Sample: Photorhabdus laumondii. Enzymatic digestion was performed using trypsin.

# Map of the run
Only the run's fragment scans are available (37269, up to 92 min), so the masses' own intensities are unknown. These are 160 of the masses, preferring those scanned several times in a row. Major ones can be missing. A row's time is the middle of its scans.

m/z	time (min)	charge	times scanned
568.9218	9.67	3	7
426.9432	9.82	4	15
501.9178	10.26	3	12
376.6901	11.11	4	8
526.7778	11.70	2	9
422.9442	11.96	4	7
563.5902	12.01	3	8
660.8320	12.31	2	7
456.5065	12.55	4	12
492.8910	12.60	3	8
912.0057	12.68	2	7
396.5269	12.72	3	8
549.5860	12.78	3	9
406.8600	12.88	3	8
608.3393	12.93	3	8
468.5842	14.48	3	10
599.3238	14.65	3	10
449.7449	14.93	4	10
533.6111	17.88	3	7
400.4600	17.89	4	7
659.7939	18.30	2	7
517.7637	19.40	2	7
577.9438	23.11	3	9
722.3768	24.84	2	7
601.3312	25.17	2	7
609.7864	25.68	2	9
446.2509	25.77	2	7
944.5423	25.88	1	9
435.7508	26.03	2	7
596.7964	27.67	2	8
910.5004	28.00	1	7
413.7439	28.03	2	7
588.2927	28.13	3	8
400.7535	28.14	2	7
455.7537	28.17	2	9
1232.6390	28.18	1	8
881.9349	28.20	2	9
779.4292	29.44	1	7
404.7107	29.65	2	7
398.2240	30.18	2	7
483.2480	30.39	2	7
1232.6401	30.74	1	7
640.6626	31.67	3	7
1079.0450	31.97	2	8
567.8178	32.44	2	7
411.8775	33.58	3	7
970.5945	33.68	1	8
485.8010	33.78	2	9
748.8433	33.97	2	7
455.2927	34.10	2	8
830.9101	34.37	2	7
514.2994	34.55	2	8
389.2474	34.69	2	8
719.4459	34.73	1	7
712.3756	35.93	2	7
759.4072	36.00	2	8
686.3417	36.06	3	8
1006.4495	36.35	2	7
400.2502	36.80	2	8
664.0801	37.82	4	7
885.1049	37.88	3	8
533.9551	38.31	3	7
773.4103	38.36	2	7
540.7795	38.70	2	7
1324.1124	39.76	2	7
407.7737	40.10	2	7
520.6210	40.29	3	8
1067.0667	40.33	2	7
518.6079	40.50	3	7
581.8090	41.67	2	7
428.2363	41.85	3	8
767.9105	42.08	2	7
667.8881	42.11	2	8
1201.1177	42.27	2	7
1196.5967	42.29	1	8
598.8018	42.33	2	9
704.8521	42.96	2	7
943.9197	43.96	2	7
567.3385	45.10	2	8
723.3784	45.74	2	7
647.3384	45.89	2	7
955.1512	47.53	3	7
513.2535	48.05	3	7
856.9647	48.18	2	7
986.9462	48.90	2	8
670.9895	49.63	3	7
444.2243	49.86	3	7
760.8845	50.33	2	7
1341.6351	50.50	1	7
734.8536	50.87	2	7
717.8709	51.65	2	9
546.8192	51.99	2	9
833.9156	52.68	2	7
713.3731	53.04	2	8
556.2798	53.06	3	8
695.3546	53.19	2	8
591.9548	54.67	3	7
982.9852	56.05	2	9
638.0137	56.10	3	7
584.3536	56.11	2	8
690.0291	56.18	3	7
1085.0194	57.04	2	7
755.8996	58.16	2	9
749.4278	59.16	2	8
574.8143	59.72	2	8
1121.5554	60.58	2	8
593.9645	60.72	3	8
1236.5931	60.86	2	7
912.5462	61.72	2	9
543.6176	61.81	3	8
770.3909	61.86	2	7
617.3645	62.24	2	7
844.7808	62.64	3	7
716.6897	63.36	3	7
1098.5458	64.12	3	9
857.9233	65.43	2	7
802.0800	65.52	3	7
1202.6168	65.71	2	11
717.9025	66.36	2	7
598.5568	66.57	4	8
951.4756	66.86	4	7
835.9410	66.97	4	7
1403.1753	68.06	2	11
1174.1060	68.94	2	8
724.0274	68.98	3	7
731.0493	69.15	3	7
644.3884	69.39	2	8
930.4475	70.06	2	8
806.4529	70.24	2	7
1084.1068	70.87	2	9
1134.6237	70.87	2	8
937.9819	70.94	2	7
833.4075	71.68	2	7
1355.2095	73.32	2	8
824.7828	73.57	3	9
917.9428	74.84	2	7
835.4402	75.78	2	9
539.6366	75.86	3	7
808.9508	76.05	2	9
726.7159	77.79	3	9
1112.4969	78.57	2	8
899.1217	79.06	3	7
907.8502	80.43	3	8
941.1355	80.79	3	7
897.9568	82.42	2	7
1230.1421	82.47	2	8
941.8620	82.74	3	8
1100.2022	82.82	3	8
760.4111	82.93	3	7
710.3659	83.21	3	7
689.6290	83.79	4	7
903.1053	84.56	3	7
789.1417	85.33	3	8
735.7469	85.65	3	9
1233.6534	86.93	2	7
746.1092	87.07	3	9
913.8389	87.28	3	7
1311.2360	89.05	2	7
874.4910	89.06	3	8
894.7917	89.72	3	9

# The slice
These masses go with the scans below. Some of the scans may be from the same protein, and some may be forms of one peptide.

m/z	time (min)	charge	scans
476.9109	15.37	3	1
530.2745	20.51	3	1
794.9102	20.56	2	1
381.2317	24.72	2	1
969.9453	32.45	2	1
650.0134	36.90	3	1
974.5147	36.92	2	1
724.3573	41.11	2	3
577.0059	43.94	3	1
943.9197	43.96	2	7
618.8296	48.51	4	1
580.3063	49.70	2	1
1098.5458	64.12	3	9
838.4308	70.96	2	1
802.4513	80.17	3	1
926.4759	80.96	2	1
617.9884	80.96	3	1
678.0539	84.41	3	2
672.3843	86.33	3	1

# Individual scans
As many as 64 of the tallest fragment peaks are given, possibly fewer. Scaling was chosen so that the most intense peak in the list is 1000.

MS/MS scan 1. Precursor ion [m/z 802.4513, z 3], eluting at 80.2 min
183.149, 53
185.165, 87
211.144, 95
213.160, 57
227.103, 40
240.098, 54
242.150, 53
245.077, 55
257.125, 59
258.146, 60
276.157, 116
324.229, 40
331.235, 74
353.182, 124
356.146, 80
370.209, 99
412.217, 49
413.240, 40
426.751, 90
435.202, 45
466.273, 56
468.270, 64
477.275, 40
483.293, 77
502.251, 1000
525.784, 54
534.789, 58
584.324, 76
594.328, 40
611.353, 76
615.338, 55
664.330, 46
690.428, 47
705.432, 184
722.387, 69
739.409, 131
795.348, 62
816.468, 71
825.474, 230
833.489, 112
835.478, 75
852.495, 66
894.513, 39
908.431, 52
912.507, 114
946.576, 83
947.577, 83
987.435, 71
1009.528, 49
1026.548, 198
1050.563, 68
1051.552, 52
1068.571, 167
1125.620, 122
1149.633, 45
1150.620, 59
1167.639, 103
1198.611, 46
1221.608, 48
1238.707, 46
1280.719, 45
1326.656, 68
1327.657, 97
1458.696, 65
Best candidate: QQLLQQLTDVLVNSPLIPEEK 99%
Source protein: Uncharacterized protein (GPY51_12265, A0A6L9JSA3)
Fragment ions:
- 276.157: y2
- 502.251: y4
- 615.338: y5
- 825.474: y7
- 413.240: y7++
- 912.507: y8
- 1026.548: y9
- 1125.620: y10
- 1238.707: y11
- 257.125: b2
- 370.209: b3
- 483.293: b4
- 611.353: b5
- 739.409: b6
- 852.495: b7
- 1068.571: b9
- 1167.639: b10
- 1280.719: b11
- 258.146: y2-H2O
- 1009.528: y9-NH3
- 240.098: b2-NH3
- 353.182: b3-NH3
- 594.328: b5-NH3
- 722.387: b6-NH3
- 1050.563: b9-H2O
- 1051.552: b9-NH3
- 1149.633: b10-H2O
- 1150.620: b10-NH3
- 183.149: internal PL-CO
- 211.144: internal PL
- 227.103: internal PE
- 242.150: internal QL
- 324.229: internal PLI
- 356.146: internal PEE
- 412.217: internal NSPL
Another precursor seems to contribute: IVGIHGIGFGMDEMLQGFAVALK, charge 3, m/z 801.76; its peaks: b2 213.160, y3 331.235, b7 690.428, y7 705.432, y8 833.489, b9 894.513, y9 946.576, b13 1326.656

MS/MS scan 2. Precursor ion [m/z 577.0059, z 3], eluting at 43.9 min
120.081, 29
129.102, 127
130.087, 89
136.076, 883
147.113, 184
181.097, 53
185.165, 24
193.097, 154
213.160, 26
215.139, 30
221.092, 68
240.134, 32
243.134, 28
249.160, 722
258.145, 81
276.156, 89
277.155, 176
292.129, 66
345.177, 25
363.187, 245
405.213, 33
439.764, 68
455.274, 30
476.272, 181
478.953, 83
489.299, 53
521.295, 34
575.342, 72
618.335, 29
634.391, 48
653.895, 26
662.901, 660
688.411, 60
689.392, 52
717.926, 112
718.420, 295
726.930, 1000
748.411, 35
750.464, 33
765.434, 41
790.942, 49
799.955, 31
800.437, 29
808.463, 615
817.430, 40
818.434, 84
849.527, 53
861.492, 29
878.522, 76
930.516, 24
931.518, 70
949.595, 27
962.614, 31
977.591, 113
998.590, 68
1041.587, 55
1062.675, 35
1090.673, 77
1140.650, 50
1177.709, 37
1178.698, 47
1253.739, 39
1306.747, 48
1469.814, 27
Best candidate: IYQGLRPGGVLVLSEK 99%
Source protein: Carboxy-S-adenosyl-L-methionine synthase (cmoA, Q7N555)
Fragment ions:
- 147.113: y1
- 276.156: y2
- 363.187: y3
- 476.272: y4
- 998.590: y10
- 634.391: y12++
- 662.901: y13++
- 726.930: y14++
- 808.463: y15++
- 277.155: b2
- 405.213: b3
- 1041.587: b10
- 521.295: b10++
- 1253.739: b12
- 129.102: y1-H2O
- 130.087: y1-NH3
- 258.145: y2-H2O
- 345.177: y3-H2O
- 653.895: y13-H2O++
- 717.926: y14-H2O++
- 799.955: y15-NH3++
- 718.420: b14-H2O++
- 249.160: a2
- 185.165: internal VL-CO
- 213.160: internal VL
- 292.129: internal YQ
- 455.274: internal QGLR
- 136.076: Imm-Y

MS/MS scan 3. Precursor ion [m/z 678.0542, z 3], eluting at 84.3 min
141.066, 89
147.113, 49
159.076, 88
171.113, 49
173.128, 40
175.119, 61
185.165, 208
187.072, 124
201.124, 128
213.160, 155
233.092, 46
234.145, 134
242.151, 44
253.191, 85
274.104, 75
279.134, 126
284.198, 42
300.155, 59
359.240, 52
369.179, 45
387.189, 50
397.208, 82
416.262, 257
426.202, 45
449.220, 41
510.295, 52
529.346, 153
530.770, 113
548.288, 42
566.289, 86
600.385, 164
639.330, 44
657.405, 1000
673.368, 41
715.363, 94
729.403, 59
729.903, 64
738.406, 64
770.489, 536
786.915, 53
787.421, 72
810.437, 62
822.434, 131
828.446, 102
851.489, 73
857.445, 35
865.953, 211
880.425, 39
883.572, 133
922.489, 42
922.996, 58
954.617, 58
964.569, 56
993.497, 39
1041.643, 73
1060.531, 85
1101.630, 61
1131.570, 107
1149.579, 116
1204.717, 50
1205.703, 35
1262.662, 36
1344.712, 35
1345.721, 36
Best candidate: VIAGTGTDIYSAIIGAIGALR 99%
Source protein: Citrate synthase (prpC, A0A6L9JNE0)
Fragment ions:
- 175.119: y1
- 359.240: y3
- 416.262: y4
- 529.346: y5
- 600.385: y6
- 657.405: y7
- 770.489: y8
- 883.572: y9
- 954.617: y10
- 1041.643: y11
- 1204.717: y12
- 213.160: b2
- 284.198: b3
- 715.363: b8
- 828.446: b9
- 1149.579: b12
- 1262.662: b13
- 810.437: b9-H2O
- 1060.531: b11-H2O
- 1131.570: b12-H2O
- 185.165: a2
- 141.066: internal GT-H2O
- 159.076: internal GT
- 171.113: internal IG
- 242.151: internal IAG
- 274.104: internal GTD
- 1205.703: y12 isotope
Another precursor seems to contribute: ADLSADINEHLIVELYSK, charge 3, m/z 677.35; its peaks: y1 147.113, b2 187.072, y2 234.145, b3 300.155, b4 387.189, y3 397.208, y4 510.295, y5 639.330, y6 738.406, y7 851.489, y8 964.569, y9 1101.630, y11 1344.712

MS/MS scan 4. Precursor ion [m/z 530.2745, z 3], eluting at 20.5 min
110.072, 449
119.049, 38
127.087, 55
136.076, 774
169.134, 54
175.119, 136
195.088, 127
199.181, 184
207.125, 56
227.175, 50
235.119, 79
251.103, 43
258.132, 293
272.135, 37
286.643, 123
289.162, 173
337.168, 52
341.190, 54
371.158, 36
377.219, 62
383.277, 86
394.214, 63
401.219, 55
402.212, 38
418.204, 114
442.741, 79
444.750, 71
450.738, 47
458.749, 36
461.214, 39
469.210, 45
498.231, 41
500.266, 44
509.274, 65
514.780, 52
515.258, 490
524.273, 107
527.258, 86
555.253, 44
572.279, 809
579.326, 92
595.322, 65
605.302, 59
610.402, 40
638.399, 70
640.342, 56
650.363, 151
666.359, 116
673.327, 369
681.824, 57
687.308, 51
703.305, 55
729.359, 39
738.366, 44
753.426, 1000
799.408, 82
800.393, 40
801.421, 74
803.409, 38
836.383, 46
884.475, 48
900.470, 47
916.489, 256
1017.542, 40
Best candidate: IIRPSADYTGPENR 99%
Source protein: Citrate synthase (prpC, A0A6L9JNE0)
Fragment ions:
- 175.119: y1
- 289.162: y2
- 418.204: y3
- 515.258: y4
- 258.132: y4++
- 572.279: y5
- 286.643: y5++
- 673.327: y6
- 337.168: y6++
- 836.383: y7
- 555.253: y10++
- 681.824: y12++
- 738.366: y13++
- 227.175: b2
- 383.277: b3
- 638.399: b6
- 753.426: b7
- 377.219: b7++
- 916.489: b8
- 458.749: b8++
- 1017.542: b9
- 509.274: b9++
- 272.135: y2-NH3
- 498.231: y4-NH3
- 729.359: y13-H2O++
- 500.266: b9-H2O++
- 199.181: a2
- 610.402: a6
- 524.273: precursor-H2O+++
- 341.190: internal RPS
- 371.158: internal PSAD
- 136.076: Imm-Y

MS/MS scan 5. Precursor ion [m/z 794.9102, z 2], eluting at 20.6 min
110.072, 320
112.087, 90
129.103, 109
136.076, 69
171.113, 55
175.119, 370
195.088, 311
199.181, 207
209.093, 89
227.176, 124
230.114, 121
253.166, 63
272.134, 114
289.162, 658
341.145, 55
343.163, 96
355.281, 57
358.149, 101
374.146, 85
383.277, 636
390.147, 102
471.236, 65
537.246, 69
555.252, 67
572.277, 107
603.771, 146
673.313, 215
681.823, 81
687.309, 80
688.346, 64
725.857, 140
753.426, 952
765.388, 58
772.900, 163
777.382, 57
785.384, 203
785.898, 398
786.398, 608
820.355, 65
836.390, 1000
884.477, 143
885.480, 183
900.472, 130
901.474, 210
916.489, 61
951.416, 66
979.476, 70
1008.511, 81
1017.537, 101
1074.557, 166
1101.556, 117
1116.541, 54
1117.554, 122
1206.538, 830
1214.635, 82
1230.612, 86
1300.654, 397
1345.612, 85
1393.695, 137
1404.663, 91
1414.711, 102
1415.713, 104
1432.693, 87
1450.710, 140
Same neutral mass as scan 4, in a different charge state and at about the same time. The peaks in common include that scan's b8, b9, y1, y2, y5, y7, y10++ and y12++.
Best candidate: IIRPSADYTGPENR 99%
Source protein: Citrate synthase (prpC, A0A6L9JNE0)
Fragment ions:
- 175.119: y1
- 289.162: y2
- 572.277: y5
- 836.390: y7
- 951.416: y8
- 555.252: y10++
- 1206.538: y11
- 603.771: y11++
- 681.823: y12++
- 227.176: b2
- 383.277: b3
- 753.426: b7
- 916.489: b8
- 1017.537: b9
- 1074.557: b10
- 1300.654: b12
- 272.134: y2-NH3
- 1345.612: y12-NH3
- 199.181: a2
- 355.281: a3
- 785.898: precursor-H2O++
- 786.398: precursor-NH3++
- 341.145: internal PEN
- 112.087: Imm-R-NH3
- 136.076: Imm-Y

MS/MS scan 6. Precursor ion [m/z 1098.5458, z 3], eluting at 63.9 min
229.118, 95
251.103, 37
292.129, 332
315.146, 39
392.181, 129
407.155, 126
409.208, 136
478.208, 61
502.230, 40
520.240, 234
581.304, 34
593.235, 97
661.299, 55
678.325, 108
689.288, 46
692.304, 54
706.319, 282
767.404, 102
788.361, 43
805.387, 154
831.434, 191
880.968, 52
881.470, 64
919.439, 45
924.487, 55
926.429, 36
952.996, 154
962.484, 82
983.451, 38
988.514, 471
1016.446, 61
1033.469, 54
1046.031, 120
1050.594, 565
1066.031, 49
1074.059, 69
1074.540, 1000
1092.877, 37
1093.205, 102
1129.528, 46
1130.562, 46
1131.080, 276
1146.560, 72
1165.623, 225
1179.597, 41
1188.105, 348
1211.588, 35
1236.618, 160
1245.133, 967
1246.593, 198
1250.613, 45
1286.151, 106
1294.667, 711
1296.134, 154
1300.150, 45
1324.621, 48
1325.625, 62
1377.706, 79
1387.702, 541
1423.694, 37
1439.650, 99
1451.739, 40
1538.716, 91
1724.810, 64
Best candidate: unidentified

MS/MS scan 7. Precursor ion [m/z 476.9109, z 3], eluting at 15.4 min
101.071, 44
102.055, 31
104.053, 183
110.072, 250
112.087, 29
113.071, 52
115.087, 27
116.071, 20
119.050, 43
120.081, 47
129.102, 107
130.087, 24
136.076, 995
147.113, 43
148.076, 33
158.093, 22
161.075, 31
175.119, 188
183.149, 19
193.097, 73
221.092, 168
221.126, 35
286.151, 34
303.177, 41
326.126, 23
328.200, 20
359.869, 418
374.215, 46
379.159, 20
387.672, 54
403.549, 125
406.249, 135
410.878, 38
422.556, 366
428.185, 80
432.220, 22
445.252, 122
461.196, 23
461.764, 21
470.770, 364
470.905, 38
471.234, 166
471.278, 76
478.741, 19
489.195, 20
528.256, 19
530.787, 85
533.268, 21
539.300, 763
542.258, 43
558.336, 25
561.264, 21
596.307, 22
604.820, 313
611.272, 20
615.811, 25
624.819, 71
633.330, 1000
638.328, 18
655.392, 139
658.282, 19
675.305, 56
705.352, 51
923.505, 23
Best candidate: YGMHERPLAAQR 99%
Source protein: Stability determinant domain-containing protein (GPY51_07960, A0A6L9JM21)
Fragment ions:
- 175.119: y1
- 303.177: y2
- 374.215: y3
- 445.252: y4
- 558.336: y5
- 655.392: y6
- 328.200: y6++
- 406.249: y7++
- 470.770: y8++
- 539.300: y9++
- 359.869: y9+++
- 604.820: y10++
- 403.549: y10+++
- 633.330: y11++
- 422.556: y11+++
- 221.092: b2
- 489.195: b4
- 387.672: b6++
- 528.256: b9++
- 158.093: y1-NH3
- 286.151: y2-NH3
- 923.505: y8-NH3
- 461.764: y8-H2O++
- 530.787: y9-NH3++
- 596.307: y10-NH3++
- 624.819: y11-NH3++
- 379.159: b6-NH3++
- 193.097: a2
- 461.196: a4
- 470.905: precursor-H2O+++
- 471.234: precursor-NH3+++
- 326.126: internal GMH
- 101.071: Imm-Q
- 102.055: Imm-E
- 104.053: Imm-M
- 110.072: Imm-H
- 112.087: Imm-R-NH3
- 136.076: Imm-Y
- 471.278: y8++ isotope

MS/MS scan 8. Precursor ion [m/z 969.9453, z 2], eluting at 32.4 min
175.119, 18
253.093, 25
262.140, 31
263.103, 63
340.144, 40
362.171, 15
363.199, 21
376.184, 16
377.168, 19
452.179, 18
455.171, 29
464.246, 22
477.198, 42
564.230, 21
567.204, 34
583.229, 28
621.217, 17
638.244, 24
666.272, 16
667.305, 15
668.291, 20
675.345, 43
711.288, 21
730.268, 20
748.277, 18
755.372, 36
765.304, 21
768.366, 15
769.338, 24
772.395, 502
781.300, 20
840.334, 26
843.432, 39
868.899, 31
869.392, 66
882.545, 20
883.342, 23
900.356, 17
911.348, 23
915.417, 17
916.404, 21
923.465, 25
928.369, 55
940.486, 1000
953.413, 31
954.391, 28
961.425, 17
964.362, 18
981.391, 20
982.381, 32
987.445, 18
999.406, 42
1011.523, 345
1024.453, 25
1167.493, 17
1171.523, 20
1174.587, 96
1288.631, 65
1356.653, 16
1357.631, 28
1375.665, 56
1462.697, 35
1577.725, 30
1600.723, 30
Best candidate: FDVDSSNYAPAPPNTSTR 99%
Source protein: Stability determinant domain-containing protein (GPY51_07960, A0A6L9JM21)
Fragment ions:
- 175.119: y1
- 363.199: y3
- 464.246: y4
- 675.345: y6
- 772.395: y7
- 843.432: y8
- 940.486: y9
- 1011.523: y10
- 1174.587: y11
- 1288.631: y12
- 1375.665: y13
- 1462.697: y14
- 1577.725: y15
- 263.103: b2
- 362.171: b3
- 477.198: b4
- 564.230: b5
- 765.304: b7
- 928.369: b8
- 999.406: b9
- 1167.493: b11
- 755.372: y7-NH3
- 923.465: y9-NH3
- 748.277: b7-NH3
- 911.348: b8-NH3
- 981.391: b9-H2O
- 982.381: b9-NH3
- 961.425: precursor-NH3++
- 452.179: internal SSNY

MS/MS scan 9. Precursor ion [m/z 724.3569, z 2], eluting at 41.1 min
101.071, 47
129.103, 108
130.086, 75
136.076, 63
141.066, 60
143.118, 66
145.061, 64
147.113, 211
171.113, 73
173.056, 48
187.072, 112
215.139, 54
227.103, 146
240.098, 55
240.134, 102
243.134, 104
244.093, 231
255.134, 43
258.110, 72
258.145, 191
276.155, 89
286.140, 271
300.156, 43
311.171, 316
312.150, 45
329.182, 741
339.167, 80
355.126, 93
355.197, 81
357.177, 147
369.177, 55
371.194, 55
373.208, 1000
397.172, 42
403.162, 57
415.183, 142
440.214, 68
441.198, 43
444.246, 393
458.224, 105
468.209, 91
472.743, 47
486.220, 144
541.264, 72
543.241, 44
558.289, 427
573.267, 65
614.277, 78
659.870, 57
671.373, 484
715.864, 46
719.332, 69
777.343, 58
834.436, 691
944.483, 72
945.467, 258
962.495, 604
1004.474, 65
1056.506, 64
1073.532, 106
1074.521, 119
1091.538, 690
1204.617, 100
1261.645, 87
Best candidate: no peptide assigned

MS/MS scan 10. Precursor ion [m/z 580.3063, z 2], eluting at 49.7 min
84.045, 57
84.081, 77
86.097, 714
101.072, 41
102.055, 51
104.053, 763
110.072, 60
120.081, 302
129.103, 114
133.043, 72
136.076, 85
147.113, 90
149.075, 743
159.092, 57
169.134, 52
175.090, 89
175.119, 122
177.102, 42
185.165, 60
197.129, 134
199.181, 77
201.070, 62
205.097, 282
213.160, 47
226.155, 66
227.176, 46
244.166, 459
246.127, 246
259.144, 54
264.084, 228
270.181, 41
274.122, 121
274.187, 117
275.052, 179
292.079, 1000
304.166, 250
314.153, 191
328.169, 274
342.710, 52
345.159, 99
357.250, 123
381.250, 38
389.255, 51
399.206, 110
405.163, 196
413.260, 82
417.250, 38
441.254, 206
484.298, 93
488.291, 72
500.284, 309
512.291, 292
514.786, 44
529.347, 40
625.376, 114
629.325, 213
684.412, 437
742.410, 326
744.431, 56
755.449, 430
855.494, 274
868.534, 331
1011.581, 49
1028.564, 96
Best candidate: none found

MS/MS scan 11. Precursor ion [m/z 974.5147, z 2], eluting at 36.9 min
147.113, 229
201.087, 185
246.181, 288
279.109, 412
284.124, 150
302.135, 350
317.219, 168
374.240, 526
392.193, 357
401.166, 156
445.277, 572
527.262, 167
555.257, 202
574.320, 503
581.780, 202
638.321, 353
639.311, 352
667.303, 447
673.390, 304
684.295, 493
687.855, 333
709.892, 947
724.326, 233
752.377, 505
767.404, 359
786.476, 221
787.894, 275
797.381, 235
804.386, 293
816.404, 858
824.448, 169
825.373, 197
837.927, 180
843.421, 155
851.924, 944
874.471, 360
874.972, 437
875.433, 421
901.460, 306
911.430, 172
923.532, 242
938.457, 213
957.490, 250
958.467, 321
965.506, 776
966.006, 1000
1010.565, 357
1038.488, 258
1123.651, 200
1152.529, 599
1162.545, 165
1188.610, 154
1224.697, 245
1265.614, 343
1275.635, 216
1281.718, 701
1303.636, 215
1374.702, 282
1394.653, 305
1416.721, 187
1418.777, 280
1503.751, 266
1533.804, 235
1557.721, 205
Best candidate: AETIDHGTLSHLVEAGAVK 99%
Source protein: Stability determinant domain-containing protein (GPY51_07960, A0A6L9JM21)
Fragment ions:
- 147.113: y1
- 246.181: y2
- 317.219: y3
- 374.240: y4
- 445.277: y5
- 574.320: y6
- 673.390: y7
- 786.476: y8
- 923.532: y9
- 1010.565: y10
- 1123.651: y11
- 1224.697: y12
- 1281.718: y13
- 1418.777: y14
- 709.892: y14++
- 1533.804: y15
- 767.404: y15++
- 874.471: y17++
- 201.087: b2
- 302.135: b3
- 667.303: b6
- 724.326: b7
- 825.373: b8
- 938.457: b9
- 1162.545: b11
- 581.780: b11++
- 1275.635: b12
- 638.321: b12++
- 1374.702: b13
- 687.855: b13++
- 1503.751: b14
- 752.377: b14++
- 787.894: b15++
- 816.404: b16++
- 851.924: b17++
- 901.460: b18++
- 284.124: b3-H2O
- 639.311: a6
- 797.381: a8
- 965.506: precursor-H2O++
- 966.006: precursor-NH3++
- 874.972: y17++ isotope

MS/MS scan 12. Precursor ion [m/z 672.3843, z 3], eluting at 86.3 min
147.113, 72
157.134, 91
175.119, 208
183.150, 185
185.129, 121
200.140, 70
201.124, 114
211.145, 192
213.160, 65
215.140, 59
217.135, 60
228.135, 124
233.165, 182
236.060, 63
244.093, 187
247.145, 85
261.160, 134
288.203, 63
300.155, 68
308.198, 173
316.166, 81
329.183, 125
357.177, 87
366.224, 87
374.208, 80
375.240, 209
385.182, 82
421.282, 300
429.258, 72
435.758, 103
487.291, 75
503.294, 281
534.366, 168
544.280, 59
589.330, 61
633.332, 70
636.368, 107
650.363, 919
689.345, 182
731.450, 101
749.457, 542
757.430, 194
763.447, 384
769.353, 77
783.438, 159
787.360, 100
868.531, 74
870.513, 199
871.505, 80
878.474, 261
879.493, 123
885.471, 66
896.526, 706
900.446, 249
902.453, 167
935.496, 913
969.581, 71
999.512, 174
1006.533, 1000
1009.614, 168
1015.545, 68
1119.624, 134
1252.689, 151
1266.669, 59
Best candidate: LPPILSQFLAGDIFQSIR 99%
Source protein: Alpha-xenorhabdolysin family binary toxin subunit B (GPY51_04450, A0A6L9JFX8)
Fragment ions:
- 175.119: y1
- 288.203: y2
- 375.240: y3
- 503.294: y4
- 650.363: y5
- 763.447: y6
- 878.474: y7
- 935.496: y8
- 1006.533: y9
- 1119.624: y10
- 211.145: b2
- 308.198: b3
- 421.282: b4
- 534.366: b5
- 749.457: b7
- 896.526: b8
- 1009.614: b9
- 1252.689: b12
- 633.332: y5-NH3
- 731.450: b7-H2O
- 879.493: b8-NH3
- 183.150: a2
- 868.531: a8
- 157.134: internal LA-CO
- 185.129: internal LA
- 201.124: internal LS
- 233.165: internal FL-CO
- 244.093: internal AGD
- 261.160: internal FL
- 329.183: internal LSQ
- 357.177: internal LAGD
- 636.368: internal PPILSQ

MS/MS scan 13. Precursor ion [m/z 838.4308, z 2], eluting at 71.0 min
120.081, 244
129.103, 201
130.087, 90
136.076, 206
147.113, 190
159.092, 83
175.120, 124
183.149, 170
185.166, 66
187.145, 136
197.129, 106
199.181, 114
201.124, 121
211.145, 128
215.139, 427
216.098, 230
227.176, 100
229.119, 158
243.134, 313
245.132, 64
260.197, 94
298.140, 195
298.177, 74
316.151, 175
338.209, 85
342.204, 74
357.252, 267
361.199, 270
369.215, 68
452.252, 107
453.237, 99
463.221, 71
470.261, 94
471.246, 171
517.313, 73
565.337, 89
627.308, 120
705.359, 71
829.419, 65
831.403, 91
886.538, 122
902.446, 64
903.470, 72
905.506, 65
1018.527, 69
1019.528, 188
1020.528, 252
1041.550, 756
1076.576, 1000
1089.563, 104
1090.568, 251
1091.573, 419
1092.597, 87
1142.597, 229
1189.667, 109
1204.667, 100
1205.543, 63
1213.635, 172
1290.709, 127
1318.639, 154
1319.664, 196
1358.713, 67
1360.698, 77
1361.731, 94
Best candidate: DSLFATPIANLGDWR 98%
Source protein: Carboxy-S-adenosyl-L-methionine synthase (cmoA, Q7N555)
Fragment ions:
- 175.120: y1
- 361.199: y2
- 1041.550: y9
- 1142.597: y10
- 1213.635: y11
- 1360.698: y12
- 316.151: b3
- 463.221: b4
- 298.140: b3-H2O
- 829.419: precursor-H2O++
- 120.081: Imm-F
- 159.092: Imm-W

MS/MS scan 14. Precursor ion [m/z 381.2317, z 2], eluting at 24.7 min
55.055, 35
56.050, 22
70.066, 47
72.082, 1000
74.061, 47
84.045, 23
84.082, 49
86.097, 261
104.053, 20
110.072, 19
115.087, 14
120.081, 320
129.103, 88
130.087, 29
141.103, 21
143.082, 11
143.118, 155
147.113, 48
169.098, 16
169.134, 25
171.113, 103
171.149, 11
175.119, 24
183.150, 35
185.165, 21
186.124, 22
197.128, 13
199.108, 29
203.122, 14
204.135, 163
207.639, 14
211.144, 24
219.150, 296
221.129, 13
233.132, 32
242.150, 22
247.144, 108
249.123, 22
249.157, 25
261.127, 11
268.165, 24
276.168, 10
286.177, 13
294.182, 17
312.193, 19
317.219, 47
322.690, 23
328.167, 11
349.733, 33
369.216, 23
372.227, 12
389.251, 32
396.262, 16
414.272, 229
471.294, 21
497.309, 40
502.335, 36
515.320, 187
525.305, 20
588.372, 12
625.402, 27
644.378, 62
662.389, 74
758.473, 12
Best candidate: VFTPIGK 99%
Source protein: Citrate synthase (prpC, A0A6L9JNE0)
Fragment ions:
- 147.113: y1
- 204.135: y2
- 317.219: y3
- 414.272: y4
- 207.639: y4++
- 515.320: y5
- 662.389: y6
- 247.144: b2
- 129.103: y1-H2O
- 130.087: y1-NH3
- 186.124: y2-H2O
- 396.262: y4-H2O
- 497.309: y5-H2O
- 249.157: y5-H2O++
- 644.378: y6-H2O
- 322.690: y6-H2O++
- 219.150: a2
- 372.227: precursor-H2O++
- 143.118: internal IG-CO
- 171.113: internal IG
- 183.150: internal PI-CO
- 199.108: internal TP
- 211.144: internal PI
- 221.129: internal FT-CO
- 249.123: internal FT
- 268.165: internal PIG
- 294.182: internal TPI-H2O
- 312.193: internal TPI
- 369.216: internal TPIG
- 70.066: Imm-P
- 72.082: Imm-V
- 74.061: Imm-T
- 84.082: Imm-K-NH3
- 86.097: Imm-L/I
- 120.081: Imm-F

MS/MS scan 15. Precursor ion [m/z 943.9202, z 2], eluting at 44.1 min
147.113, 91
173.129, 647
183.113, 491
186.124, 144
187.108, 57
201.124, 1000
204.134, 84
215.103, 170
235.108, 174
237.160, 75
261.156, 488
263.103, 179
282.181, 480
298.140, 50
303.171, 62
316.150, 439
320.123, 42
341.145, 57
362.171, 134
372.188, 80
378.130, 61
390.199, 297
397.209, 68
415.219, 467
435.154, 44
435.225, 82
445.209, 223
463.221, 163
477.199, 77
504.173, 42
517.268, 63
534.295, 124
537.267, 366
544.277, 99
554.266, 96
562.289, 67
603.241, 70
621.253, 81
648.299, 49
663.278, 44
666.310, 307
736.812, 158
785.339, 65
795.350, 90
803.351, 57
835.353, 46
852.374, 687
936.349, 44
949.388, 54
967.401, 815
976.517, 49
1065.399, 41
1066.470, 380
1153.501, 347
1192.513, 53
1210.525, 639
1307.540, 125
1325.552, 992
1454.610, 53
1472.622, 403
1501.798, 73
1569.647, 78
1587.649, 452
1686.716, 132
Best candidate: none found

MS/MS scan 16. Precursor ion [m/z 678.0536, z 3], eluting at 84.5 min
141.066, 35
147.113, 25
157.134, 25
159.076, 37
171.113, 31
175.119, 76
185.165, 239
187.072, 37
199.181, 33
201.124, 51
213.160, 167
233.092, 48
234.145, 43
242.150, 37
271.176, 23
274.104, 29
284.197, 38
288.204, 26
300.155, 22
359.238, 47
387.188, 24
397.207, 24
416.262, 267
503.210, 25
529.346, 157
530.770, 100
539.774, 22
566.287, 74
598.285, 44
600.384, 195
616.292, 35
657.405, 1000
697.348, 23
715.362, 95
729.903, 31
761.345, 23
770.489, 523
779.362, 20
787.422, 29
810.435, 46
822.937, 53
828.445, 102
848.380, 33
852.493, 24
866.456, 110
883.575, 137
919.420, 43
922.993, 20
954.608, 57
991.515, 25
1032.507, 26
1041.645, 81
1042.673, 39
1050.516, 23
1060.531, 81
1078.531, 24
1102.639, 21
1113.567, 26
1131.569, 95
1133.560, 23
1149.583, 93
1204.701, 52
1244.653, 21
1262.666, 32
Same precursor as scan 3 and at about the same time. The peaks in common include scan 3's y5, y6, y7, y8, y9, y10, y11 and y12.
Best candidate: VIAGTGTDIYSAIIGAIGALR 99%
Source protein: Citrate synthase (prpC, A0A6L9JNE0)
Fragment ions:
- 175.119: y1
- 288.204: y2
- 359.238: y3
- 416.262: y4
- 529.346: y5
- 600.384: y6
- 657.405: y7
- 770.489: y8
- 883.575: y9
- 954.608: y10
- 1041.645: y11
- 1204.701: y12
- 213.160: b2
- 284.197: b3
- 715.362: b8
- 828.445: b9
- 991.515: b10
- 1078.531: b11
- 1149.583: b12
- 1262.666: b13
- 271.176: y2-NH3
- 697.348: b8-H2O
- 810.435: b9-H2O
- 1060.531: b11-H2O
- 1131.569: b12-H2O
- 1244.653: b13-H2O
- 185.165: a2
- 141.066: internal GT-H2O
- 159.076: internal GT
- 171.113: internal IG
- 242.150: internal IAG
- 274.104: internal GTD
- 387.188: internal GTDI

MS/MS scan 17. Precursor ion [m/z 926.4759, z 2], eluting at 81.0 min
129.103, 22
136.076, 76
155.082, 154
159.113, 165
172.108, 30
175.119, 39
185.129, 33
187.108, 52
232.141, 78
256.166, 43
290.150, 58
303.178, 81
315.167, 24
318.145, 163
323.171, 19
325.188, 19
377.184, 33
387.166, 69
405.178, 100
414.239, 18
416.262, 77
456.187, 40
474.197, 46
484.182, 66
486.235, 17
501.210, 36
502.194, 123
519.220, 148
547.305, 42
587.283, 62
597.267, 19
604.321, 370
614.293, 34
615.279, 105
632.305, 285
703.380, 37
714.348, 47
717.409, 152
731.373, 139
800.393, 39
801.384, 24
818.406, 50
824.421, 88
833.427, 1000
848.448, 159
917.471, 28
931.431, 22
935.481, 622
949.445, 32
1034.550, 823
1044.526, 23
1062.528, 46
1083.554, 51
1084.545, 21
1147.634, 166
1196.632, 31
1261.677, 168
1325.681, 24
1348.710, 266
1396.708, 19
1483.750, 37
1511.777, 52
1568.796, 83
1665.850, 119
Best candidate: SVPGYSNIVSMIGMLAGR 99%
Source protein: Carboxy-S-adenosyl-L-methionine synthase (cmoA, Q7N555)
Fragment ions:
- 175.119: y1
- 232.141: y2
- 303.178: y3
- 416.262: y4
- 547.305: y5
- 604.321: y6
- 717.409: y7
- 848.448: y8
- 935.481: y9
- 1034.550: y10
- 1147.634: y11
- 1261.677: y12
- 1348.710: y13
- 1511.777: y14
- 1568.796: y15
- 1665.850: y16
- 833.427: y16++
- 187.108: b2
- 818.406: b8
- 917.471: b9
- 824.421: y16-H2O++
- 323.171: b4-H2O
- 486.235: b5-H2O
- 800.393: b8-H2O
- 801.384: b8-NH3
- 159.113: a2
- 256.166: a3
- 155.082: internal PG
- 185.129: internal LA
- 315.167: internal SNI
- 318.145: internal PGY
- 405.178: internal PGYS
- 414.239: internal SNIV
- 519.220: internal PGYSN
- 632.305: internal PGYSNI
- 136.076: Imm-Y

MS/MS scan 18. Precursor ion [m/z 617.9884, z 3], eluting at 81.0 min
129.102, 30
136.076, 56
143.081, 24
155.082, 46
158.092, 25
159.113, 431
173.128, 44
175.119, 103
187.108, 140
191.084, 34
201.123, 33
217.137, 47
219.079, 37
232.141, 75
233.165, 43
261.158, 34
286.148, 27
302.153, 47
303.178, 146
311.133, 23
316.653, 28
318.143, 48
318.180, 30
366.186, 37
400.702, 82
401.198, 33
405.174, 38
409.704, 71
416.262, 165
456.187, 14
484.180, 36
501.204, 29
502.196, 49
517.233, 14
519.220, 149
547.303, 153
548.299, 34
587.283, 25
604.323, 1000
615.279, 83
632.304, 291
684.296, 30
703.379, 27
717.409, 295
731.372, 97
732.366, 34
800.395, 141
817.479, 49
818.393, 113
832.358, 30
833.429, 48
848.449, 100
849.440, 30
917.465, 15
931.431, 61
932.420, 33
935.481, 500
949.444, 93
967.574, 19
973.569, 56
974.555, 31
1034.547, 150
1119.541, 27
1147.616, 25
Same neutral mass as scan 17, at another charge and at about the same time. Recurring here: that scan's y4, y5, y6, y7, y8, y9, y10 and y16++.
Best candidate: SVPGYSNIVSMIGMLAGR 99%
Source protein: Carboxy-S-adenosyl-L-methionine synthase (cmoA, Q7N555)
Fragment ions:
- 175.119: y1
- 232.141: y2
- 303.178: y3
- 416.262: y4
- 547.303: y5
- 604.323: y6
- 717.409: y7
- 848.449: y8
- 935.481: y9
- 1034.547: y10
- 833.429: y16++
- 187.108: b2
- 917.465: b9
- 158.092: y1-NH3
- 286.148: y3-NH3
- 800.395: b8-H2O
- 159.113: a2
- 155.082: internal PG
- 191.084: internal SM-CO
- 219.079: internal SM
- 302.153: internal MIG
- 318.143: internal PGY
- 405.174: internal PGYS
- 519.220: internal PGYSN
- 632.304: internal PGYSNI
- 136.076: Imm-Y
- 548.299: y5 isotope
- 849.440: y8 isotope

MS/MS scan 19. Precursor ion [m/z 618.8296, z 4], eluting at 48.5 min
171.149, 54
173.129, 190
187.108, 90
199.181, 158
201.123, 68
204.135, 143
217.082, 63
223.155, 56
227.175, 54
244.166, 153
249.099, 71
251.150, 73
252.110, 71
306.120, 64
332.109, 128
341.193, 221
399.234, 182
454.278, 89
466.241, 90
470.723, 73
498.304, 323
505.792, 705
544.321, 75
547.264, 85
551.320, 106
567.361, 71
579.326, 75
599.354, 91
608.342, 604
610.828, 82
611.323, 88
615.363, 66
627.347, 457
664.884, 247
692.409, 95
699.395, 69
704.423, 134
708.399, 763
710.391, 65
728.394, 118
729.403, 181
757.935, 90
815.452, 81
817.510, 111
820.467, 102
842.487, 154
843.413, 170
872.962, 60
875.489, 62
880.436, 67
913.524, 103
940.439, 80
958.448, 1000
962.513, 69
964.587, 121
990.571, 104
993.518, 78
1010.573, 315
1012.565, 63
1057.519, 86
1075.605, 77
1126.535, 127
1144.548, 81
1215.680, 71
Best candidate: RIEVETDDVSIGGHFLHLLHGK 99%
Source protein: Citrate synthase (prpC, A0A6L9JNE0)
Fragment ions:
- 204.135: y2
- 341.193: y3
- 454.278: y4
- 567.361: y5
- 704.423: y6
- 817.510: y7
- 551.320: y9++
- 1215.680: y11
- 608.342: y11++
- 664.884: y12++
- 708.399: y13++
- 757.935: y14++
- 815.452: y15++
- 872.962: y16++
- 399.234: b3
- 498.304: b4
- 627.347: b5
- 728.394: b6
- 958.448: b8
- 1057.519: b9
- 1144.548: b10
- 187.108: y2-NH3
- 699.395: y13-H2O++
- 710.391: b6-H2O
- 940.439: b8-H2O
- 470.723: b8-H2O++
- 1126.535: b10-H2O
- 599.354: a5
- 173.129: internal SI-CO
- 199.181: internal LL-CO
- 201.123: internal SI
- 217.082: internal TD
- 223.155: internal LH-CO
- 227.175: internal LL
- 251.150: internal LH
- 252.110: internal GGH
- 332.109: internal TDD

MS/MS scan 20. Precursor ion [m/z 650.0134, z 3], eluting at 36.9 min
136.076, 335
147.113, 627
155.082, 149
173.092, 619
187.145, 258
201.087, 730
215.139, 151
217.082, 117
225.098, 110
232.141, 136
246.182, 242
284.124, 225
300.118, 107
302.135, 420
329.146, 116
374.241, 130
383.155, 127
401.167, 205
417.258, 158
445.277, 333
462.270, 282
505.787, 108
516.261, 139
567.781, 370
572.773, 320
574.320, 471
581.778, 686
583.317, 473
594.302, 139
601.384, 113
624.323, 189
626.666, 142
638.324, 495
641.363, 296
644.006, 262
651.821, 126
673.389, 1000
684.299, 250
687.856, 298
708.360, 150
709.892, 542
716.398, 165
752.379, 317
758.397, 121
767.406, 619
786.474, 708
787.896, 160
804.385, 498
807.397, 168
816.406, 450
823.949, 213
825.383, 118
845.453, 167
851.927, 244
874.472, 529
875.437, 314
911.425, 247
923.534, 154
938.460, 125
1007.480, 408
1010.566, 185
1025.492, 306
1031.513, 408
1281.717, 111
Same neutral mass as scan 11, in a different charge state and at about the same time. Recurring here: that scan's y7, y8, y9, y10, y13, y14++, y15++ and y17++.
Best candidate: AETIDHGTLSHLVEAGAVK 99%
Source protein: Stability determinant domain-containing protein (GPY51_07960, A0A6L9JM21)
Fragment ions:
- 147.113: y1
- 246.182: y2
- 374.241: y4
- 445.277: y5
- 574.320: y6
- 673.389: y7
- 786.474: y8
- 923.534: y9
- 462.270: y9++
- 1010.566: y10
- 505.787: y10++
- 1281.717: y13
- 641.363: y13++
- 709.892: y14++
- 767.406: y15++
- 823.949: y16++
- 874.472: y17++
- 583.317: y17+++
- 201.087: b2
- 302.135: b3
- 825.383: b8
- 938.460: b9
- 1025.492: b10
- 581.778: b11++
- 638.324: b12++
- 687.856: b13++
- 752.379: b14++
- 787.896: b15++
- 816.406: b16++
- 851.927: b17++
- 758.397: y15-H2O++
- 284.124: b3-H2O
- 1007.480: b10-H2O
- 572.773: b11-H2O++
- 807.397: b16-H2O++
- 173.092: a2
- 644.006: precursor-H2O+++
- 187.145: internal TI-CO
- 215.139: internal TI
- 225.098: internal SH
- 329.146: internal EAGA

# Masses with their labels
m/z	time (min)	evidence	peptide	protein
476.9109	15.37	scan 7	YGMHERPLAAQR	Stability determinant domain-containing protein (A0A6L9JM21)
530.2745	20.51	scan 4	IIRPSADYTGPENR	prpC
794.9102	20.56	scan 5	IIRPSADYTGPENR	prpC
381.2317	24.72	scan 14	VFTPIGK	prpC
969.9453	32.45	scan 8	FDVDSSNYAPAPPNTSTR	Stability determinant domain-containing protein (A0A6L9JM21)
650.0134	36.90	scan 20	AETIDHGTLSHLVEAGAVK	Stability determinant domain-containing protein (A0A6L9JM21)
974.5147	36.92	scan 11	AETIDHGTLSHLVEAGAVK	Stability determinant domain-containing protein (A0A6L9JM21)
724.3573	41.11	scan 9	no label	-
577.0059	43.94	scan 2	IYQGLRPGGVLVLSEK	cmoA
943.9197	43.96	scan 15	no label	-
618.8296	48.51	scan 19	RIEVETDDVSIGGHFLHLLHGK	prpC
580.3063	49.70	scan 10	no label	-
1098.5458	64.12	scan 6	no label	-
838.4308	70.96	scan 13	DSLFATPIANLGDWR	cmoA
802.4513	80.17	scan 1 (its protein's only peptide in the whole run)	QQLLQQLTDVLVNSPLIPEEK	Uncharacterized protein (A0A6L9JSA3) (rests on one peptide)
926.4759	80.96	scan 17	SVPGYSNIVSMIGMLAGR	cmoA
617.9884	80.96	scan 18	SVPGYSNIVSMIGMLAGR	cmoA
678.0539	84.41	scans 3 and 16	VIAGTGTDIYSAIIGAIGALR	prpC
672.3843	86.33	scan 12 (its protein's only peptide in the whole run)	LPPILSQFLAGDIFQSIR	Alpha-xenorhabdolysin family binary toxin subunit B (A0A6L9JFX8) (rests on one peptide)

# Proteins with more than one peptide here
- Scans 2, 13, 17 and 18: 3 peptides of Carboxy-S-adenosyl-L-methionine synthase (cmoA, Q7N555). These scans cover residues 11-25, 41-58 and 156-171 of its 252 residues.
- Scans 3, 4, 5, 14, 16 and 19: 4 peptides of Citrate synthase (prpC, A0A6L9JNE0). These scans cover residues 158-179, 210-230 and 366-386 of its 388 residues.
- Scans 7, 8, 11 and 20: 3 peptides of Stability determinant domain-containing protein (GPY51_07960, A0A6L9JM21). These scans cover residues 2-20, 37-48 and 73-90 of its 151 residues.